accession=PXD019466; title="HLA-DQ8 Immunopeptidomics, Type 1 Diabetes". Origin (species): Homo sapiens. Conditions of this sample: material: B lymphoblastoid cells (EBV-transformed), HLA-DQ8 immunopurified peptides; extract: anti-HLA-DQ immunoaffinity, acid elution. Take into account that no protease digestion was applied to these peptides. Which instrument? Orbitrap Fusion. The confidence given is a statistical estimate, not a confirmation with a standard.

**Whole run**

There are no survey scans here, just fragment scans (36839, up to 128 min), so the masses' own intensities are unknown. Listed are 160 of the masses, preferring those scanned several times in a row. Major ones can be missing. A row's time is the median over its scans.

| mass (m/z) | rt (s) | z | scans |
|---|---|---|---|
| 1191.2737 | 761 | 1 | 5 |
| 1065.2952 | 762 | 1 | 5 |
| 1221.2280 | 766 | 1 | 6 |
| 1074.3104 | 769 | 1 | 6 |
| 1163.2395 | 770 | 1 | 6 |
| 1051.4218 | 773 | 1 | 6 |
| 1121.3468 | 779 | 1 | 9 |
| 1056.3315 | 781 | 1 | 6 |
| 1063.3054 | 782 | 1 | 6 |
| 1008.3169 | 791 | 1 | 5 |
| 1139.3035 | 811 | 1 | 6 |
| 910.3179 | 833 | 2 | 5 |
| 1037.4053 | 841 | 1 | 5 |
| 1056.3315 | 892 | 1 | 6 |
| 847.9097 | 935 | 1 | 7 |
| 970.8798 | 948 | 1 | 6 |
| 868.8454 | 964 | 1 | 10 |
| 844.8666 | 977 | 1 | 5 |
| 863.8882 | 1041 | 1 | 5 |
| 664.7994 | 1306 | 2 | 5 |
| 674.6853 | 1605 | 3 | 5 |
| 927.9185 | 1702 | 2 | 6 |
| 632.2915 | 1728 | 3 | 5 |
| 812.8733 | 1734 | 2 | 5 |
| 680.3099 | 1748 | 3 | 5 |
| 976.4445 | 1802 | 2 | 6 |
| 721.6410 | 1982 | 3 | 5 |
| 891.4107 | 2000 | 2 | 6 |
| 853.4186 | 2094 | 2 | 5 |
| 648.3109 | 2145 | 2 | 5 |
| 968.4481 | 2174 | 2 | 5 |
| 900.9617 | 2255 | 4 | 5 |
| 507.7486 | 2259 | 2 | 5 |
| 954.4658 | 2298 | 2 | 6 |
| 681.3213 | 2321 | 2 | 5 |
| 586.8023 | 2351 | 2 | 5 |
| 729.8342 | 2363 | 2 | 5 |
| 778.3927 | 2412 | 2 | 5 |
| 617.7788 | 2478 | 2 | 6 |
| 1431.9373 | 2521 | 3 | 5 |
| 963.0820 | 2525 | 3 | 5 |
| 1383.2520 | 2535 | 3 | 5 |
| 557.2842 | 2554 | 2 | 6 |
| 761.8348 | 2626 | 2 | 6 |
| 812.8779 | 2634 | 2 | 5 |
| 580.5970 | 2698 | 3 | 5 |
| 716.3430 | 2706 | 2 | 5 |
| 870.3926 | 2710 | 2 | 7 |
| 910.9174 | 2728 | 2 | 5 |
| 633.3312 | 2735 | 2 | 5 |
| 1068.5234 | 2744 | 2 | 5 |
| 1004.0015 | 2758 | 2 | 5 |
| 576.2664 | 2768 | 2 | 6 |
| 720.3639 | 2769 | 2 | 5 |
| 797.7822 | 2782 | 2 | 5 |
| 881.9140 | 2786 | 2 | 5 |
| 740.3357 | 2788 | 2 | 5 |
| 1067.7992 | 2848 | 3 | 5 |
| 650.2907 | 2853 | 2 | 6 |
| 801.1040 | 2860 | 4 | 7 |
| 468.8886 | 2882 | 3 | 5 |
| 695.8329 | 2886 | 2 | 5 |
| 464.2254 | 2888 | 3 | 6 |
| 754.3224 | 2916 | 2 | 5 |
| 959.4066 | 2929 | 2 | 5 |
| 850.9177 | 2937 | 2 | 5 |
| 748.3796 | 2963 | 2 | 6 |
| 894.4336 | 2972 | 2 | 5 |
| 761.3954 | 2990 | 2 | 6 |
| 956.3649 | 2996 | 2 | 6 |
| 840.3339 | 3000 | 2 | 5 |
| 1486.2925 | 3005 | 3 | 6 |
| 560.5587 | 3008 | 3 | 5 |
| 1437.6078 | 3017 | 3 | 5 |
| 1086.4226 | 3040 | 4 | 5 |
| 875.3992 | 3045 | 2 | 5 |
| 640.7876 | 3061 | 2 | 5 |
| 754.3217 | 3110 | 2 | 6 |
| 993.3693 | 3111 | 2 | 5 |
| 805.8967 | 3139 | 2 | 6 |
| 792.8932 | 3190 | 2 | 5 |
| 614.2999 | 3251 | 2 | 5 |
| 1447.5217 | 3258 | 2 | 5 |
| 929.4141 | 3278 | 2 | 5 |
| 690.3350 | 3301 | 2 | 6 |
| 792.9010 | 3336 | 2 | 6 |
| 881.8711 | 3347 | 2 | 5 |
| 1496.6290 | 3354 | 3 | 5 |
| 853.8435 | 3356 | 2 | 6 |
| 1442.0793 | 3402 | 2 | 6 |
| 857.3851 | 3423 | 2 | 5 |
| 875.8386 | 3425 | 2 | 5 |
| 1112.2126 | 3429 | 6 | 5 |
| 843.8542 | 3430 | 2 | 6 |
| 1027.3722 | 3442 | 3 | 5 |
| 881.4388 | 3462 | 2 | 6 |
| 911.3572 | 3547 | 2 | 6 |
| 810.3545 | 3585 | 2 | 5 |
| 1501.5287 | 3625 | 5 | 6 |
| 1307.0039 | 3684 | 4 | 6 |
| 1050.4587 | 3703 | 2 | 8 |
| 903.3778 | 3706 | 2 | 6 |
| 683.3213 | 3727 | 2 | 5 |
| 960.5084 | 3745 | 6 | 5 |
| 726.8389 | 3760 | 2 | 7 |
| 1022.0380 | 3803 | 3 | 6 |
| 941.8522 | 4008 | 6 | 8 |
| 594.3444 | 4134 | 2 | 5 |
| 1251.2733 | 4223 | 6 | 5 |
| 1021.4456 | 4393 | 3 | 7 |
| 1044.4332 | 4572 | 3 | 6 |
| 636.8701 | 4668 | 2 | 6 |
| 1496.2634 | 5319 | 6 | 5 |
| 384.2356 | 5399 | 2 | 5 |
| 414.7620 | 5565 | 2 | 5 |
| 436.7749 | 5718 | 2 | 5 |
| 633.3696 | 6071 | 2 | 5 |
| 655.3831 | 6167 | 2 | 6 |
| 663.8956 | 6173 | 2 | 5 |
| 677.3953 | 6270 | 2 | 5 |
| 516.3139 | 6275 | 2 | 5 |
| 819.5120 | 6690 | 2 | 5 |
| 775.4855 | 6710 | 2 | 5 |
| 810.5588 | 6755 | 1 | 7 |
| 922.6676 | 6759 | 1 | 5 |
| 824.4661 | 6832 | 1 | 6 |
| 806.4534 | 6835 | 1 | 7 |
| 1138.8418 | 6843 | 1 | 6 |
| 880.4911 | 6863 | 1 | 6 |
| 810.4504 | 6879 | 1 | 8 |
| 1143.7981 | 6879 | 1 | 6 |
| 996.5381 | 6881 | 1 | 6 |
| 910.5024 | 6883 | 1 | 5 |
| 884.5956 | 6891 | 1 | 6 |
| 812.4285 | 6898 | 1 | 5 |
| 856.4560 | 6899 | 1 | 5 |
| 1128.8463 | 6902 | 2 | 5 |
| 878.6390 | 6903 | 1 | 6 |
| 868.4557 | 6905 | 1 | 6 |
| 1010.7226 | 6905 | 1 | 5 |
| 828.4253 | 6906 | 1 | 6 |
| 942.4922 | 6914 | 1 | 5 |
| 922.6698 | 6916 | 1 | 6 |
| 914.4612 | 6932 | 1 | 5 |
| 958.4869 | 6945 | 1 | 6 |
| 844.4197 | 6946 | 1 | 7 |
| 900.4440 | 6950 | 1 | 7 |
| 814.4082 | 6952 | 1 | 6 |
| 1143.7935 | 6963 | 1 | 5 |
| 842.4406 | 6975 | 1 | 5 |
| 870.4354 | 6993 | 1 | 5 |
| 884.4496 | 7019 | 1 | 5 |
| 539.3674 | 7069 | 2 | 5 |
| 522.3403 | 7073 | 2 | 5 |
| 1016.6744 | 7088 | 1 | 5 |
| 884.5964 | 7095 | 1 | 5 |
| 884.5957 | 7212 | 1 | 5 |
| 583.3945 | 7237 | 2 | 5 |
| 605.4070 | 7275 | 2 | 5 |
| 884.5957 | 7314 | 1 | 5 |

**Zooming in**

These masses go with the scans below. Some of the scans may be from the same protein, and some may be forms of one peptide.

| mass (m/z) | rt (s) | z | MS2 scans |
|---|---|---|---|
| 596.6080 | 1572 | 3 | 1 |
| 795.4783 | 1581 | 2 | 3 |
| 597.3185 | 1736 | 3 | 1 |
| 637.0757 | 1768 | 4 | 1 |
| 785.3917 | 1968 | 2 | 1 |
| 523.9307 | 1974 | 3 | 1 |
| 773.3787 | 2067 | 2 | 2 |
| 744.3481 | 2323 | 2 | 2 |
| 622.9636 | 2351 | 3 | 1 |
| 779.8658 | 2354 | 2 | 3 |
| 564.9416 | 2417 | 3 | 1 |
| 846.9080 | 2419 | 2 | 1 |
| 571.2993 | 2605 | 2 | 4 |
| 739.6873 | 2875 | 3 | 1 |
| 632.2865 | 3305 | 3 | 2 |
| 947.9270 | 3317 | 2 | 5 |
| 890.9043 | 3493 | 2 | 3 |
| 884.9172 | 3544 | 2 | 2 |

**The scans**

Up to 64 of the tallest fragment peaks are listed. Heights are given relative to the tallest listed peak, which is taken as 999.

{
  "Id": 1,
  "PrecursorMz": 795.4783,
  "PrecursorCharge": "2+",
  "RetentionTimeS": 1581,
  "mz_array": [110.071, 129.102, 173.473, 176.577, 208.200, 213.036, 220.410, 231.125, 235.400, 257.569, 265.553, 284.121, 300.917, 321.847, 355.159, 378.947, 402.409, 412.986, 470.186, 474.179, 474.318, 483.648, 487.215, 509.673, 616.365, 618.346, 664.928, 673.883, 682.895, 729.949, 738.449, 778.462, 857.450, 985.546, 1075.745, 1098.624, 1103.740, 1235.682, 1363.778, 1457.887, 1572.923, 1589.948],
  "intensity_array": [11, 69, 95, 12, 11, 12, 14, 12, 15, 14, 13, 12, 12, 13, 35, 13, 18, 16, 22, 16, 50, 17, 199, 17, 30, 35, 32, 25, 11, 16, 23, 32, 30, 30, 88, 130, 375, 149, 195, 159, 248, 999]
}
Annotation: {"1589.948": "precursor", "1103.740": "b9", "487.215": "y5", "1363.778": "y12", "1457.887": "b13", "1235.682": "y11", "1098.624": "y10", "1075.745": "a9", "474.318": "b4-18", "355.159": "int(PGAE)", "618.346": "y11^2+", "664.928": "b12^2+", "985.546": "y9", "857.450": "y8", "673.883": "y12-17^2+", "470.186": "y5-17", "110.071": "immonium H"}
Best match: LIKHLKRTIPGAEN
Match confidence: 0.99
Could also be: none in contention

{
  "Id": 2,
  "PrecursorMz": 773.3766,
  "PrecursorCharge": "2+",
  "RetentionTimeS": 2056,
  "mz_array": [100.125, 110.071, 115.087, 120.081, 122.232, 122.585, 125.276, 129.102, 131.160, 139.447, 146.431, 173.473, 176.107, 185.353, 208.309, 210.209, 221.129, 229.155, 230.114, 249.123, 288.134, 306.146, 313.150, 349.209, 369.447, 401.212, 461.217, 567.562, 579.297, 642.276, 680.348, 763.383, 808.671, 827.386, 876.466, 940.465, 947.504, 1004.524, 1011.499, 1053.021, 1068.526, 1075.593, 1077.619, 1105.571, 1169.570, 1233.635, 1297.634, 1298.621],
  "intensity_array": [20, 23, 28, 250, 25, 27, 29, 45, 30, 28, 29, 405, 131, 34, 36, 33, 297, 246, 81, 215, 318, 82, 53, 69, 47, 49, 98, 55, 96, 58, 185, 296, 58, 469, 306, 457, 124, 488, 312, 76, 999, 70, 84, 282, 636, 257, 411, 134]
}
Annotation: {"1068.526": "y10", "1169.570": "y11", "1004.524": "y10-64", "827.386": "y7", "940.465": "y8", "1297.634": "y13", "288.134": "b3-18", "1011.499": "y9", "876.466": "y8-64", "221.129": "a2", "763.383": "y7-64", "1105.571": "y11-64", "1233.635": "y13-64", "120.081": "immonium F", "249.123": "b2", "680.348": "y6", "947.504": "y9-64", "461.217": "y4-17", "579.297": "y5", "306.146": "b3", "230.114": "int(TGA)", "349.209": "y3", "129.102": "y1-18"}
Best match: FTGATGAIM[Oxidation]TTETTK
Match confidence: 0.99
Could also be: none in contention

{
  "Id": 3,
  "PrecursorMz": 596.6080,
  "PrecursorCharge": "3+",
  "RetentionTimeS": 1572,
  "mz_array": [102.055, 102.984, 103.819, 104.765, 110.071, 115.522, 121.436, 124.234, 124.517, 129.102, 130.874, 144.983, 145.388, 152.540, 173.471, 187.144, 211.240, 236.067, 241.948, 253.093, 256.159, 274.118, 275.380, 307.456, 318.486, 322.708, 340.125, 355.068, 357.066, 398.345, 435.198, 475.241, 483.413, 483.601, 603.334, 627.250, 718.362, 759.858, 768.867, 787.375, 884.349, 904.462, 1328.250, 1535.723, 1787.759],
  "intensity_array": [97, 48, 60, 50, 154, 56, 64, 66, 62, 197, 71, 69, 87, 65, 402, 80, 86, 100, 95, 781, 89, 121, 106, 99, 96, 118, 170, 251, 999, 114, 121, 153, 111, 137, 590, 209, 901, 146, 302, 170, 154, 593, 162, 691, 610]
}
Annotation: {"718.362": "y5", "253.093": "b2", "1535.723": "y12", "904.462": "y7", "603.334": "y4", "627.250": "b5", "129.102": "y1-18", "340.125": "b3", "110.071": "immonium H", "884.349": "b7", "759.858": "y12-17^2+", "435.198": "int(DYR)", "274.118": "int(SW)", "102.055": "immonium E"}
Best match: DHSWTEQSVDYRHK
Match confidence: 0.90
Could also be: none in contention

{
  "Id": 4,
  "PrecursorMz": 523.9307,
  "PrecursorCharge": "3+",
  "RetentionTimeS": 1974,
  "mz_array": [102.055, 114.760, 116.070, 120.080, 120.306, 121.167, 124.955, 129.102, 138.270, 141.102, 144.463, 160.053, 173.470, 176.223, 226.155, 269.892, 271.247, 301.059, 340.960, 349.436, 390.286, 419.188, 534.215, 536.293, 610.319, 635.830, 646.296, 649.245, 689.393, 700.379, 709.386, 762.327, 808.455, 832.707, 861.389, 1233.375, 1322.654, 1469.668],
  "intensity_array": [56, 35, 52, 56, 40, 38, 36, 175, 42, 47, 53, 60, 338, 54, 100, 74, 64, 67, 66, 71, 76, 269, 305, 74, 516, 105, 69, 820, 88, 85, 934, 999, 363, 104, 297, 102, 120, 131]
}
Annotation: {"762.327": "y6", "709.386": "b7", "649.245": "y5", "610.319": "b6", "808.455": "b8", "534.215": "y4", "861.389": "y7", "419.188": "y3", "226.155": "int(PK)", "102.055": "immonium E"}
Best match: GPKPTEVVLDDDRE
Match confidence: 0.90
Could also be: none in contention

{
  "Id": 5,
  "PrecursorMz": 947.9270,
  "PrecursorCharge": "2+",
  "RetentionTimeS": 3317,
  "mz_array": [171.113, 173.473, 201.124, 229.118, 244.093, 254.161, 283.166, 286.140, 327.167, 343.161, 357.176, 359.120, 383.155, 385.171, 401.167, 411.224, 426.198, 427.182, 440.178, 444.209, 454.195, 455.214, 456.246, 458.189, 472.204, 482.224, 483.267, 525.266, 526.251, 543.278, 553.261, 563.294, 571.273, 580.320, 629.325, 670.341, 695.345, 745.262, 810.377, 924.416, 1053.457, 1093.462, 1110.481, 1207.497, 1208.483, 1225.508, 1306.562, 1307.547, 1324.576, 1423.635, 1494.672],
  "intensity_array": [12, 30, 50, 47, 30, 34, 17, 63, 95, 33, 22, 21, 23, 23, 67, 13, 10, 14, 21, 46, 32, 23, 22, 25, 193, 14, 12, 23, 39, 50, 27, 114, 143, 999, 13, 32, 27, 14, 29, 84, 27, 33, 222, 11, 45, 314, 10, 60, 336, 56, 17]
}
Annotation: {"580.320": "y5", "1324.576": "y12", "1225.508": "y11", "1110.481": "y10", "472.204": "b5", "571.273": "b6", "563.294": "y5-17", "327.167": "y3", "924.416": "y8", "401.167": "b4", "286.140": "b3", "1307.547": "y12-17", "1423.635": "y13", "543.278": "a6", "201.124": "a2", "229.118": "b2", "444.209": "a5", "1208.483": "y11-17", "254.161": "int(PR)", "1093.462": "y10-17", "343.161": "int(GDAV)", "670.341": "b7", "454.195": "b5-18", "244.093": "int(EN)", "810.377": "y7", "695.345": "y6", "1053.457": "y9", "553.261": "b6-18", "383.155": "b4-18", "357.176": "int(LGDA)", "359.120": "int(END)", "1494.672": "y14", "483.267": "y4", "171.113": "int(LG)", "1207.497": "y11-18", "1306.562": "y12-18"}
Best match: DLGDAVVDGENDDPRPPN
Match confidence: 0.99
Could also be: none in contention

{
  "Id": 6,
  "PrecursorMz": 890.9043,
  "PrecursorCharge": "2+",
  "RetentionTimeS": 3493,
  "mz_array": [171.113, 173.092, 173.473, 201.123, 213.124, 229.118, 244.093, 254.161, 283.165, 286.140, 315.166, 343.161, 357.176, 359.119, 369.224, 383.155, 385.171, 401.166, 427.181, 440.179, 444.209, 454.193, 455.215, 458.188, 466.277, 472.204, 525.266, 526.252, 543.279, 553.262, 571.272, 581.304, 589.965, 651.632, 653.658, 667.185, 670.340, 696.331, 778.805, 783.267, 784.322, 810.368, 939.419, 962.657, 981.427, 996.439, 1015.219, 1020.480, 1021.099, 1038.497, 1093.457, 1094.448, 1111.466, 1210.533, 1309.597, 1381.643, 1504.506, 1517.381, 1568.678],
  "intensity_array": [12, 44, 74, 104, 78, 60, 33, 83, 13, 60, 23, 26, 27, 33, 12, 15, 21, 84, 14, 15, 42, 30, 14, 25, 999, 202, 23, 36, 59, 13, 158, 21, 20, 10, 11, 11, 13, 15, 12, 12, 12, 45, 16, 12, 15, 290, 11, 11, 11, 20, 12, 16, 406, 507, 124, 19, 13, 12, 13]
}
Compared with scan 5, the neutral mass is about 114.05 Da lighter. Recurring here: that scan's b2, b3, b4, b5, b6 and b7. Moved by the same mass: that scan's y3 to 213.124 (y2 here), y4 to 369.224 (y3 here), y5 to 466.277 (y4 here), y6 to 581.304 (y5 here), y7 to 696.331 (y6 here).
Annotation: {"466.277": "y4", "1210.533": "y11", "1111.466": "y10", "996.439": "y9", "472.204": "b5", "571.272": "b6", "1309.597": "y12", "201.123": "a2", "401.166": "b4", "254.161": "int(PR)", "213.124": "y2", "229.118": "b2", "286.140": "b3", "543.279": "a6", "810.368": "y7", "444.209": "a5", "244.093": "int(EN)", "359.119": "int(END)", "454.193": "b5-18", "357.176": "int(LGDA)", "343.161": "int(GDAV)", "581.304": "y5", "939.419": "y8", "383.155": "b4-18", "696.331": "y6", "553.262": "b6-18", "670.340": "b7", "1568.678": "b15", "171.113": "int(LG)", "1093.457": "y10-18", "369.224": "y3"}
Best match: DLGDAVVDGENDDPRPP
Match confidence: 0.99
Could also be: none in contention

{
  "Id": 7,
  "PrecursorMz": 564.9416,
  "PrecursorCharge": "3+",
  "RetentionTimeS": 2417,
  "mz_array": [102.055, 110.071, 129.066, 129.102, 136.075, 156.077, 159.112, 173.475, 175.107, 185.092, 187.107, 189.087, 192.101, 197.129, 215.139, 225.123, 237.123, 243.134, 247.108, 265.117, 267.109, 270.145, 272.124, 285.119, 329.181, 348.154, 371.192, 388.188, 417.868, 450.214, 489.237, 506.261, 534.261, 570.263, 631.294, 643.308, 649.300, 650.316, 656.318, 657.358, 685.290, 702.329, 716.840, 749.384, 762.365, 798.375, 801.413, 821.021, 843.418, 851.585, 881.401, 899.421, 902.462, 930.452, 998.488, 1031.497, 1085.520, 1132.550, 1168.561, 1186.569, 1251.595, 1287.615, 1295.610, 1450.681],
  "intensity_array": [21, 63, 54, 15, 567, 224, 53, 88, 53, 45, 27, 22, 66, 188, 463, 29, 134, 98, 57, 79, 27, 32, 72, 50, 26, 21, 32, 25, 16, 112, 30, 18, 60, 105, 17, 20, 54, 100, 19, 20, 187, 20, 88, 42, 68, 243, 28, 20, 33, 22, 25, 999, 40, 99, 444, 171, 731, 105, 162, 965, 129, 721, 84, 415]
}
Annotation: {"899.421": "y7", "1186.569": "y10", "1085.520": "y9", "1287.615": "y11", "136.075": "immonium Y", "215.139": "a2", "998.488": "y8", "1450.681": "y12", "798.375": "y6", "156.077": "y1", "685.290": "y5", "1168.561": "y10-18", "237.123": "int(YT-28)", "450.214": "y7^2+", "570.263": "y4", "243.134": "b2", "716.840": "y12-18^2+", "265.117": "int(YT)", "110.071": "immonium H", "534.261": "y9-18^2+", "247.108": "int(YT-18)", "159.112": "int(SV-28)", "285.119": "y2", "489.237": "b4-18", "225.123": "b2-18", "267.109": "y2-18", "187.107": "int(SV)", "388.188": "b3-18", "189.087": "int(TS)", "102.055": "a1"}
Best match: EIYTTSVTLDREEH
Match confidence: 0.99
Could also be: none in contention

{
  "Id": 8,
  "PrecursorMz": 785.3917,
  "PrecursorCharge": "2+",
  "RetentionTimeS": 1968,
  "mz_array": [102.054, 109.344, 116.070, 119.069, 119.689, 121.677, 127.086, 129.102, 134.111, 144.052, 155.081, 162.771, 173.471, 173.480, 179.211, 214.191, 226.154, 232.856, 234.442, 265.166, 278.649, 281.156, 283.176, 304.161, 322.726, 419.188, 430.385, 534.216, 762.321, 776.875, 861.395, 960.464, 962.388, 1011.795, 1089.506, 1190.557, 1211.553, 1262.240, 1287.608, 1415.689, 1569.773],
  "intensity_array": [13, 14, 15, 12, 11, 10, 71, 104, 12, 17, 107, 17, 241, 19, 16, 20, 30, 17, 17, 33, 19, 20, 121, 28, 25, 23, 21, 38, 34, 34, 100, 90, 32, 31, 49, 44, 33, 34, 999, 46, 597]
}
The same neutral mass as scan 4, at another charge and at about the same time. The peaks in common include scan 4's y3, y4, y6 and y7.
Annotation: {"1287.608": "y11", "1569.773": "precursor", "283.176": "b3", "155.081": "b2", "861.395": "y7", "960.464": "y8", "127.086": "a2", "1089.506": "y9", "1415.689": "y12", "1190.557": "y10", "534.216": "y4", "776.875": "precursor-17^2+", "762.321": "y6", "265.166": "b3-18", "226.154": "int(PK)", "304.161": "y2", "419.188": "y3", "102.054": "immonium E"}
Best match: GPKPTEVVLDDDRE
Match confidence: 0.99
Could also be: none in contention

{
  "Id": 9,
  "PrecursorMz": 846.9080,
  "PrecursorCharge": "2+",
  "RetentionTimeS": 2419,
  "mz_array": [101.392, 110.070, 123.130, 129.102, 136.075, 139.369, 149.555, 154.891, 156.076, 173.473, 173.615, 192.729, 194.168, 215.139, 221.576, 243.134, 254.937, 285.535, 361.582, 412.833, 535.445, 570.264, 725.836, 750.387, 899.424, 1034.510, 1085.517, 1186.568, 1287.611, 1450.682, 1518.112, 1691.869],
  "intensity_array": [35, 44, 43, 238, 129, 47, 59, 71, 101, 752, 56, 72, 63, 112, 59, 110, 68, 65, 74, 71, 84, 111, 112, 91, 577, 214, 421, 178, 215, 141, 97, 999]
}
Same neutral mass as scan 7, in a different charge state and at about the same time. Recurring here: scan 7's b2, y1, y4, y7, y9, y10, y11 and y12.
Annotation: {"899.424": "y7", "1085.517": "y9", "1287.611": "y11", "1186.568": "y10", "1450.682": "y12", "136.075": "immonium Y", "215.139": "a2", "725.836": "y12^2+", "570.264": "y4", "243.134": "b2", "156.076": "y1", "110.070": "immonium H"}
Best match: EIYTTSVTLDREEH
Match confidence: 0.99
Could also be: none in contention

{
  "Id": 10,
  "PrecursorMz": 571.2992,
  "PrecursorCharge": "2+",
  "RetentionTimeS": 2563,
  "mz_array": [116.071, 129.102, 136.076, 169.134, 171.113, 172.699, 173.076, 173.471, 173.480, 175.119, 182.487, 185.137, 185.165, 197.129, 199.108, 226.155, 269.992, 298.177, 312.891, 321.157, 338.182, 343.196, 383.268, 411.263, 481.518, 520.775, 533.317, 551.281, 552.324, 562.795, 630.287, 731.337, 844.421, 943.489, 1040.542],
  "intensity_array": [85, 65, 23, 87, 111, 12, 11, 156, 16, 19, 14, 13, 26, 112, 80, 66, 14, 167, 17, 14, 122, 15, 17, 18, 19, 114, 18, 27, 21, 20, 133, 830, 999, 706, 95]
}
Annotation: {"844.421": "y9", "731.337": "y8", "943.489": "y10", "298.177": "b3", "197.129": "int(PV)", "171.113": "a2", "1040.542": "y11", "169.134": "int(PV-28)", "199.108": "b2", "136.076": "immonium Y", "411.263": "b4", "383.268": "a4"}
Best match: TPVLGYPSPPGG
Match confidence: 0.90
Could also be: none in contention

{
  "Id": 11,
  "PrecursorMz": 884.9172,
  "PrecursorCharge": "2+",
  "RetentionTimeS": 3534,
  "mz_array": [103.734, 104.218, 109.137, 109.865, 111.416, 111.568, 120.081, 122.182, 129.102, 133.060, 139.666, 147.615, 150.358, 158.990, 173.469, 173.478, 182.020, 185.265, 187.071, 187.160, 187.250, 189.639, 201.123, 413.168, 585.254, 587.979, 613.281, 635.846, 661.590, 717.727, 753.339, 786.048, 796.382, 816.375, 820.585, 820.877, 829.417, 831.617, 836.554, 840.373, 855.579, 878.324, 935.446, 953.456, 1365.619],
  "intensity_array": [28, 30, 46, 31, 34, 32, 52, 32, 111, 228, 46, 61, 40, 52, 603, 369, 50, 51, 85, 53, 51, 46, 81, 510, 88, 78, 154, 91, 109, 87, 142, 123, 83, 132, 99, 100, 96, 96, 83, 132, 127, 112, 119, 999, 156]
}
Annotation: {"953.456": "b10", "413.168": "int(PAED)", "133.060": "y1", "1365.619": "b14", "613.281": "int(PAEDIS)", "753.339": "b8", "816.375": "y8", "840.373": "b9", "935.446": "b10-18", "585.254": "b6", "187.071": "y2-17"}
Best match: SPSSPEPASLPAEDISAN
Match confidence: 0.90
Could also be: none in contention

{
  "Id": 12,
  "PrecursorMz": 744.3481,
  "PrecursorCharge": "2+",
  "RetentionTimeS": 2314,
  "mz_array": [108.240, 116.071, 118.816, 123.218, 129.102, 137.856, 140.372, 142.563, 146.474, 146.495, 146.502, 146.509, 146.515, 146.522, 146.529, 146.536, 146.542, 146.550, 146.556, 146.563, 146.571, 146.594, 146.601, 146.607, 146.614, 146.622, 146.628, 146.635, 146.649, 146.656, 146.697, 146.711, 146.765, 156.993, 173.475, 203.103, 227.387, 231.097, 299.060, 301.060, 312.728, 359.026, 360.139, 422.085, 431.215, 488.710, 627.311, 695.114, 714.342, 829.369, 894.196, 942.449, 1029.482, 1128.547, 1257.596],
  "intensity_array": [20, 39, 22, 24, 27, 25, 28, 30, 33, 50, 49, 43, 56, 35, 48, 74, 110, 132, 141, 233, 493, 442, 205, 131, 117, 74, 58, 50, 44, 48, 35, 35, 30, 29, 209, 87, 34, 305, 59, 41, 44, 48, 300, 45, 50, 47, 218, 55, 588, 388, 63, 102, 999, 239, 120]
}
Annotation: {"1029.482": "y9", "714.342": "y6", "829.369": "y7", "231.097": "b2", "360.139": "b3", "1128.547": "y10", "627.311": "y5", "1257.596": "y11", "942.449": "y8", "203.103": "a2", "116.071": "y1"}
Best match: TEEVSLDSPEREP
Match confidence: 0.99
Could also be: none in contention

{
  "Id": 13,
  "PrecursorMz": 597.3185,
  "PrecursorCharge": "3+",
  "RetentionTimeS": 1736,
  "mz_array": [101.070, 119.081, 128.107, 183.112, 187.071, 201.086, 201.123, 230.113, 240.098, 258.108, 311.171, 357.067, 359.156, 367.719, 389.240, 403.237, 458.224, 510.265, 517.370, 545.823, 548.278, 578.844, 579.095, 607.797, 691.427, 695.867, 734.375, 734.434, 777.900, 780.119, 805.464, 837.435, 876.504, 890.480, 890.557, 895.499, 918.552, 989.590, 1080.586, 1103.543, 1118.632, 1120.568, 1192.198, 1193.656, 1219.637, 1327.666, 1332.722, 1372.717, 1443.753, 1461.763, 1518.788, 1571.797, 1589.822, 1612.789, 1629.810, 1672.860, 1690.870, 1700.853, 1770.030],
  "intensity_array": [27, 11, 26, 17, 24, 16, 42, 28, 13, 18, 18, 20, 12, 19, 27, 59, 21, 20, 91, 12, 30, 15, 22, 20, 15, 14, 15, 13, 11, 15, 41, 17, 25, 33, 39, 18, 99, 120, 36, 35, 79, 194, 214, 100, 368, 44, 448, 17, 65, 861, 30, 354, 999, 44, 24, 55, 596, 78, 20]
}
Annotation: {"1589.822": "y14", "1461.763": "y13", "1690.870": "y15", "1332.722": "y12", "1219.637": "y11", "1120.568": "y10", "1443.753": "y13-18", "1672.860": "y15-18", "201.123": "b2", "1103.543": "y10-17", "890.480": "y8", "548.278": "y5", "230.113": "int(TQ)", "101.070": "immonium Q", "458.224": "b4", "510.265": "y9^2+", "311.171": "b3-18", "258.108": "int(QE)", "183.112": "b2-18", "201.086": "y2-17", "734.375": "y7", "240.098": "int(QE-18)", "359.156": "int(TQE)"}
Best match: VTQEIVTERSVSSRQA
Match confidence: 0.99
Could also be: none in contention

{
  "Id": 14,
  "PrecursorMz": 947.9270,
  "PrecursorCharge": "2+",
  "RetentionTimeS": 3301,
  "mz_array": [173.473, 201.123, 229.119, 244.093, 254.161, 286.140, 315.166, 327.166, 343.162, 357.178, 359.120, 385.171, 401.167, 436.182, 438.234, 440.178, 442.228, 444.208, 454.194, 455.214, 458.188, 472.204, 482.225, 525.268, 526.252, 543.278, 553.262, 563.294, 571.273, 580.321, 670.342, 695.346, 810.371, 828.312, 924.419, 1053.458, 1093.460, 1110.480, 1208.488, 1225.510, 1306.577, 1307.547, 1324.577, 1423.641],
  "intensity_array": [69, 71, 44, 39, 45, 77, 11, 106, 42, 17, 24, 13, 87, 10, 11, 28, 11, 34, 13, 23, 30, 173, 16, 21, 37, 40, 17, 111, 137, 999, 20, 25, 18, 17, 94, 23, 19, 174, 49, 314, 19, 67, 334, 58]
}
Same precursor as scan 5 and at about the same time. Shared peaks include that scan's y6, y7, y8, y9, y10, y11, y12 and y13.
Annotation: {"580.321": "y5", "1324.577": "y12", "1225.510": "y11", "1110.480": "y10", "472.204": "b5", "571.273": "b6", "563.294": "y5-17", "327.166": "y3", "924.419": "y8", "401.167": "b4", "286.140": "b3", "201.123": "a2", "1307.547": "y12-17", "1423.641": "y13", "1208.488": "y11-17", "254.161": "int(PR)", "229.119": "b2", "343.162": "int(GDAV)", "543.278": "a6", "244.093": "int(EN)", "444.208": "a5", "695.346": "y6", "359.120": "int(END)", "1053.458": "y9", "670.342": "b7", "1306.577": "y12-18", "1093.460": "y10-17", "810.371": "y7", "553.262": "b6-18", "357.178": "int(LGDA)", "454.194": "b5-18"}
Best match: DLGDAVVDGENDDPRPPN
Match confidence: 0.99
Could also be: none in contention

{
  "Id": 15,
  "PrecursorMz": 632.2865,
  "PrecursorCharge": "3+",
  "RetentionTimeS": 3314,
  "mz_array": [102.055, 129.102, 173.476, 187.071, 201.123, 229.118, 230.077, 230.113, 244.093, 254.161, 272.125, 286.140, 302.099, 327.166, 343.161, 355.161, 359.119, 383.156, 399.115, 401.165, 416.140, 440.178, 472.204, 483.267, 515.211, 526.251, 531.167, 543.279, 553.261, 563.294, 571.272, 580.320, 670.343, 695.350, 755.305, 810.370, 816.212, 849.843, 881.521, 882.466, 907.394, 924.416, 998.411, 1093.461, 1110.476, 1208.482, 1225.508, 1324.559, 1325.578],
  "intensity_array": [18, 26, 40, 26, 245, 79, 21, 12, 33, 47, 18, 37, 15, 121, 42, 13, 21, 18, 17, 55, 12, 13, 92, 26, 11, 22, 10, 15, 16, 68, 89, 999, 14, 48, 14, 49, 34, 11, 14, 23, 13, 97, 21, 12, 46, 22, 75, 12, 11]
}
Same neutral mass as scan 5, at another charge and at about the same time. The peaks in common include scan 5's y3, y4, y5, y6, y7, y8, y10 and y11.
Annotation: {"580.320": "y5", "201.123": "a2", "327.166": "y3", "924.416": "y8", "472.204": "b5", "571.272": "b6", "229.118": "b2", "1225.508": "y11", "563.294": "y5-17", "401.165": "b4", "810.370": "y7", "695.350": "y6", "254.161": "int(PR)", "1110.476": "y10", "343.161": "int(GDAV)", "286.140": "b3", "244.093": "int(EN)", "483.267": "y4", "187.071": "int(DA)", "1208.482": "y11-17", "230.077": "int(ND)", "359.119": "int(END)", "272.125": "int(VDG)", "102.055": "immonium E", "383.156": "b4-18", "553.261": "b6-18", "543.279": "a6", "302.099": "int(DGE)", "670.343": "b7", "907.394": "y8-17", "416.140": "int(DGEN)", "230.113": "y2", "1093.461": "y10-17"}
Best match: DLGDAVVDGENDDPRPPN
Match confidence: 0.99
Could also be: none in contention

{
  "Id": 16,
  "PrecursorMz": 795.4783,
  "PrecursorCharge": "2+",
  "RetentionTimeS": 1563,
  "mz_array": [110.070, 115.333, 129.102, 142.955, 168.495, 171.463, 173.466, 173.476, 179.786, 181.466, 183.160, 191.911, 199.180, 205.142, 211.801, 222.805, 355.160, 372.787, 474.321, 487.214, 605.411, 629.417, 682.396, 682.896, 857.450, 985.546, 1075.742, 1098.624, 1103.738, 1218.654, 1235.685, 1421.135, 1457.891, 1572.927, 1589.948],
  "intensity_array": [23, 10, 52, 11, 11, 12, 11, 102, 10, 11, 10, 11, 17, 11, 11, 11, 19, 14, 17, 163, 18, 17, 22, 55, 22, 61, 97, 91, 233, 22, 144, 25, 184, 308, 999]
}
The same precursor as scan 1 and at about the same time. The peaks in common include that scan's b9, b13, y5, y8, y9, y10 and y11.
Annotation: {"1589.948": "precursor", "1103.738": "b9", "1457.891": "b13", "487.214": "y5", "1235.685": "y11", "1075.742": "a9", "1098.624": "y10", "985.546": "y9", "110.070": "immonium H", "857.450": "y8", "1218.654": "y11-17", "682.396": "y12^2+", "355.160": "int(PGAE)", "605.411": "b5", "629.417": "b11^2+", "474.321": "b4-18", "199.180": "a2"}
Best match: LIKHLKRTIPGAEN
Match confidence: 0.99
Could also be: none in contention

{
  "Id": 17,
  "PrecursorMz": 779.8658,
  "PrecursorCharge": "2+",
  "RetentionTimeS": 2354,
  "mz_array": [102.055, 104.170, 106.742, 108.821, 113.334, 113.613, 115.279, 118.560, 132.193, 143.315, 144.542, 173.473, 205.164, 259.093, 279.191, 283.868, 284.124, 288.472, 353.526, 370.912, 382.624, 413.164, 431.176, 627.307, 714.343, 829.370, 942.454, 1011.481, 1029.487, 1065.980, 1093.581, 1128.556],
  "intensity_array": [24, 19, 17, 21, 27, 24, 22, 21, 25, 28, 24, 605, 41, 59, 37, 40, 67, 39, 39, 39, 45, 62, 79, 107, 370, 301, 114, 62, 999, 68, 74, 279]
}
Compared with scan 12, this peptide measures about 71.04 Da heavier. Recurring here: scan 12's y5, y6, y7, y8 and y10. Shifted by that mass: that scan's b3 to 431.176 (b4 here).
Annotation: {"714.343": "y6", "829.370": "y7", "1128.556": "y10", "942.454": "y8", "627.307": "y5", "431.176": "b4", "284.124": "b3-18", "413.164": "b4-18", "259.093": "int(EE)", "102.055": "immonium E"}
Best match: ATEEVSLDSPEREP
Match confidence: 0.90
Could also be: none in contention

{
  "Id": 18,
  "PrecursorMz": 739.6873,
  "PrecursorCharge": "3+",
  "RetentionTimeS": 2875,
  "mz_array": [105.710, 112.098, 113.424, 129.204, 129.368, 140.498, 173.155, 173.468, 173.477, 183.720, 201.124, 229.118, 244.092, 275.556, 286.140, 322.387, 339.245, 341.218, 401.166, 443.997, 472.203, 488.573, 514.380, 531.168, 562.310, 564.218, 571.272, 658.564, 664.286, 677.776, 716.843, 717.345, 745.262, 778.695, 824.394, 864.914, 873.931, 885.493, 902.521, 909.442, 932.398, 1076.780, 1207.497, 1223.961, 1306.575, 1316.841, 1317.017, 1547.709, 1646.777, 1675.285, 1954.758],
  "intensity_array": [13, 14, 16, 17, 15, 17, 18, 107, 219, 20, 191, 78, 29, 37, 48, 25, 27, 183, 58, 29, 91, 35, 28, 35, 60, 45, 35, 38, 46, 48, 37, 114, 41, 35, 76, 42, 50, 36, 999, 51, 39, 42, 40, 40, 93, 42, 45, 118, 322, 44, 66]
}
Compared with scan 5, the neutral mass is about 322.20 Da heavier. Recurring here: scan 5's b2, b3, b4, b5 and b6. Moved by the same mass: that scan's y5 to 902.521 (y8 here), y11 to 1547.709 (y14 here), y12 to 1646.777 (y15 here).
Annotation: {"902.521": "y8", "1646.777": "y15", "201.124": "a2", "341.218": "y3", "1547.709": "y14", "472.203": "b5", "229.118": "b2", "562.310": "int(PRPPN)", "401.166": "b4", "286.140": "b3", "864.914": "y16-17^2+", "716.843": "y13^2+", "885.493": "y8-17", "571.272": "b6", "244.092": "int(EN)"}
Best match: DLGDAVVDGENDDPRPPNPPK
Match confidence: 0.90
Could also be: none in contention

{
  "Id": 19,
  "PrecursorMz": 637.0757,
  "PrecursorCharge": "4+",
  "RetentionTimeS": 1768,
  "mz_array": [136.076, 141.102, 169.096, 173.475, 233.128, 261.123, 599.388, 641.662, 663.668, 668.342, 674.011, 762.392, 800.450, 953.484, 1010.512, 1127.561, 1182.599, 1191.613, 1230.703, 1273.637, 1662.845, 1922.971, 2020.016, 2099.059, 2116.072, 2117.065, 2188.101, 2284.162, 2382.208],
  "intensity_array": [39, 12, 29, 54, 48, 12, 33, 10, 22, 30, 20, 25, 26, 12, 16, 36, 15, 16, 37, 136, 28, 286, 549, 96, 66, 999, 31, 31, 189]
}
Annotation: {"2117.065": "y18", "2020.016": "y17", "1922.971": "y16", "2382.208": "y21", "2099.059": "y18-18", "233.128": "a2", "136.076": "immonium Y", "1230.703": "y10", "2188.101": "y19", "169.096": "int(PA)", "1662.845": "y14", "762.392": "y20^3+", "674.011": "y17^3+", "1010.512": "y17^2+", "1191.613": "y21^2+", "1182.599": "y21-18^2+", "141.102": "int(PA-28)", "261.123": "b2", "641.662": "y16^3+"}
Best match: YPPAPPPYSETDSQASRERRLK
Match confidence: 0.90
Could also be: none in contention

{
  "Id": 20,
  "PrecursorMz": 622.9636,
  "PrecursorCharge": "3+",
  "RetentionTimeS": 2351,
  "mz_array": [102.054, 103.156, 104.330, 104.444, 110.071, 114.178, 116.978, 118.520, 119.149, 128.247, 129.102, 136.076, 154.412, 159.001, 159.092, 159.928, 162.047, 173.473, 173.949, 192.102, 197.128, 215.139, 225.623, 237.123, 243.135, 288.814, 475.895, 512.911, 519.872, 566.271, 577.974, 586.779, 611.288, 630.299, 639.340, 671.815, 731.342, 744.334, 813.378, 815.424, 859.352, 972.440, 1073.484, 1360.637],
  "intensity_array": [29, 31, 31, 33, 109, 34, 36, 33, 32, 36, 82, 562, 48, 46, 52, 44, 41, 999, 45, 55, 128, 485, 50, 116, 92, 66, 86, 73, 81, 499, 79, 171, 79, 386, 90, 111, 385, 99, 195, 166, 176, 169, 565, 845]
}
Compared with scan 7, the neutral mass is about 174.07 Da heavier. Shared peaks include that scan's b2. Shifted by that mass: scan 7's y4 to 744.334 (y6 here), y5 to 859.352 (y7 here), y6 to 972.440 (y8 here), y7 to 1073.484 (y9 here), y10 to 1360.637 (y12 here).
Annotation: {"1360.637": "y12", "1073.484": "y9", "136.076": "immonium Y", "215.139": "a2", "630.299": "y11^2+", "731.342": "y13^2+", "859.352": "y7", "586.779": "y10^2+", "972.440": "y8", "671.815": "y12-18^2+", "110.071": "immonium H", "744.334": "y6", "243.135": "b2", "102.054": "a1"}
Best match: EIYTTSVTLDREEHSS
Match confidence: 0.99
Could also be: none in contention

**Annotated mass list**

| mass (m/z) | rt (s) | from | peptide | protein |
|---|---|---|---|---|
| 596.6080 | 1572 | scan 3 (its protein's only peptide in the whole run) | DHSWTEQSVDYRHK | IL2RG (rests on one peptide) |
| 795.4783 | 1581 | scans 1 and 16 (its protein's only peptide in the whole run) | LIKHLKRTIPGAEN | PRCP (rests on one peptide) |
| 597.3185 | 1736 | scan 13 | VTQEIVTERSVSSRQA | DSG2 |
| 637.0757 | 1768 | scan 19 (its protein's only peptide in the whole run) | YPPAPPPYSETDSQASRERRLK | LSR (rests on one peptide) |
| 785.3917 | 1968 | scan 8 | GPKPTEVVLDDDRE | SNX2 |
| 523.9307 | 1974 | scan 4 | GPKPTEVVLDDDRE | SNX2 |
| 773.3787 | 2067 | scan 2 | FTGATGAIM[Oxidation]TTETTK | DSG2 |
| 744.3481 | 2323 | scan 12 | TEEVSLDSPEREP | SNX2 |
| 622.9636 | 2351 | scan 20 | EIYTTSVTLDREEHSS | DSG2 |
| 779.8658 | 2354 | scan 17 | ATEEVSLDSPEREP | SNX2 |
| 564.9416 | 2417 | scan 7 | EIYTTSVTLDREEH | DSG2 |
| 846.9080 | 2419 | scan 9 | EIYTTSVTLDREEH | DSG2 |
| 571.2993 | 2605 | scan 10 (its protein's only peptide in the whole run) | TPVLGYPSPPGG | SREBF1 (rests on one peptide) |
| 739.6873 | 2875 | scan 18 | DLGDAVVDGENDDPRPPNPPK | CD99 |
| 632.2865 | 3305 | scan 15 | DLGDAVVDGENDDPRPPN | CD99 |
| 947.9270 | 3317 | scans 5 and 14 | DLGDAVVDGENDDPRPPN | CD99 |
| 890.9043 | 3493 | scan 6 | DLGDAVVDGENDDPRPP | CD99 |
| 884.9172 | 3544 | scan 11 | SPSSPEPASLPAEDISAN | SNX2 |

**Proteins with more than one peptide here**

- Scans 2, 7, 9, 13 and 20: 4 peptides of Desmoglein-2 (DSG2, Q14126). These scans cover residues 219-234, 732-746 and 902-917 of its 1118 residues.
- Scans 4, 8, 11, 12 and 17: 4 peptides of Sorting nexin-2 (SNX2, O60749). These scans cover residues 38-55, 58-71 and 77-90 of its 519 residues.
- Scans 5, 6, 14, 15 and 18: 3 peptides of CD99 antigen (CD99, P14209). These scans cover residues 54-74 of its 185 residues.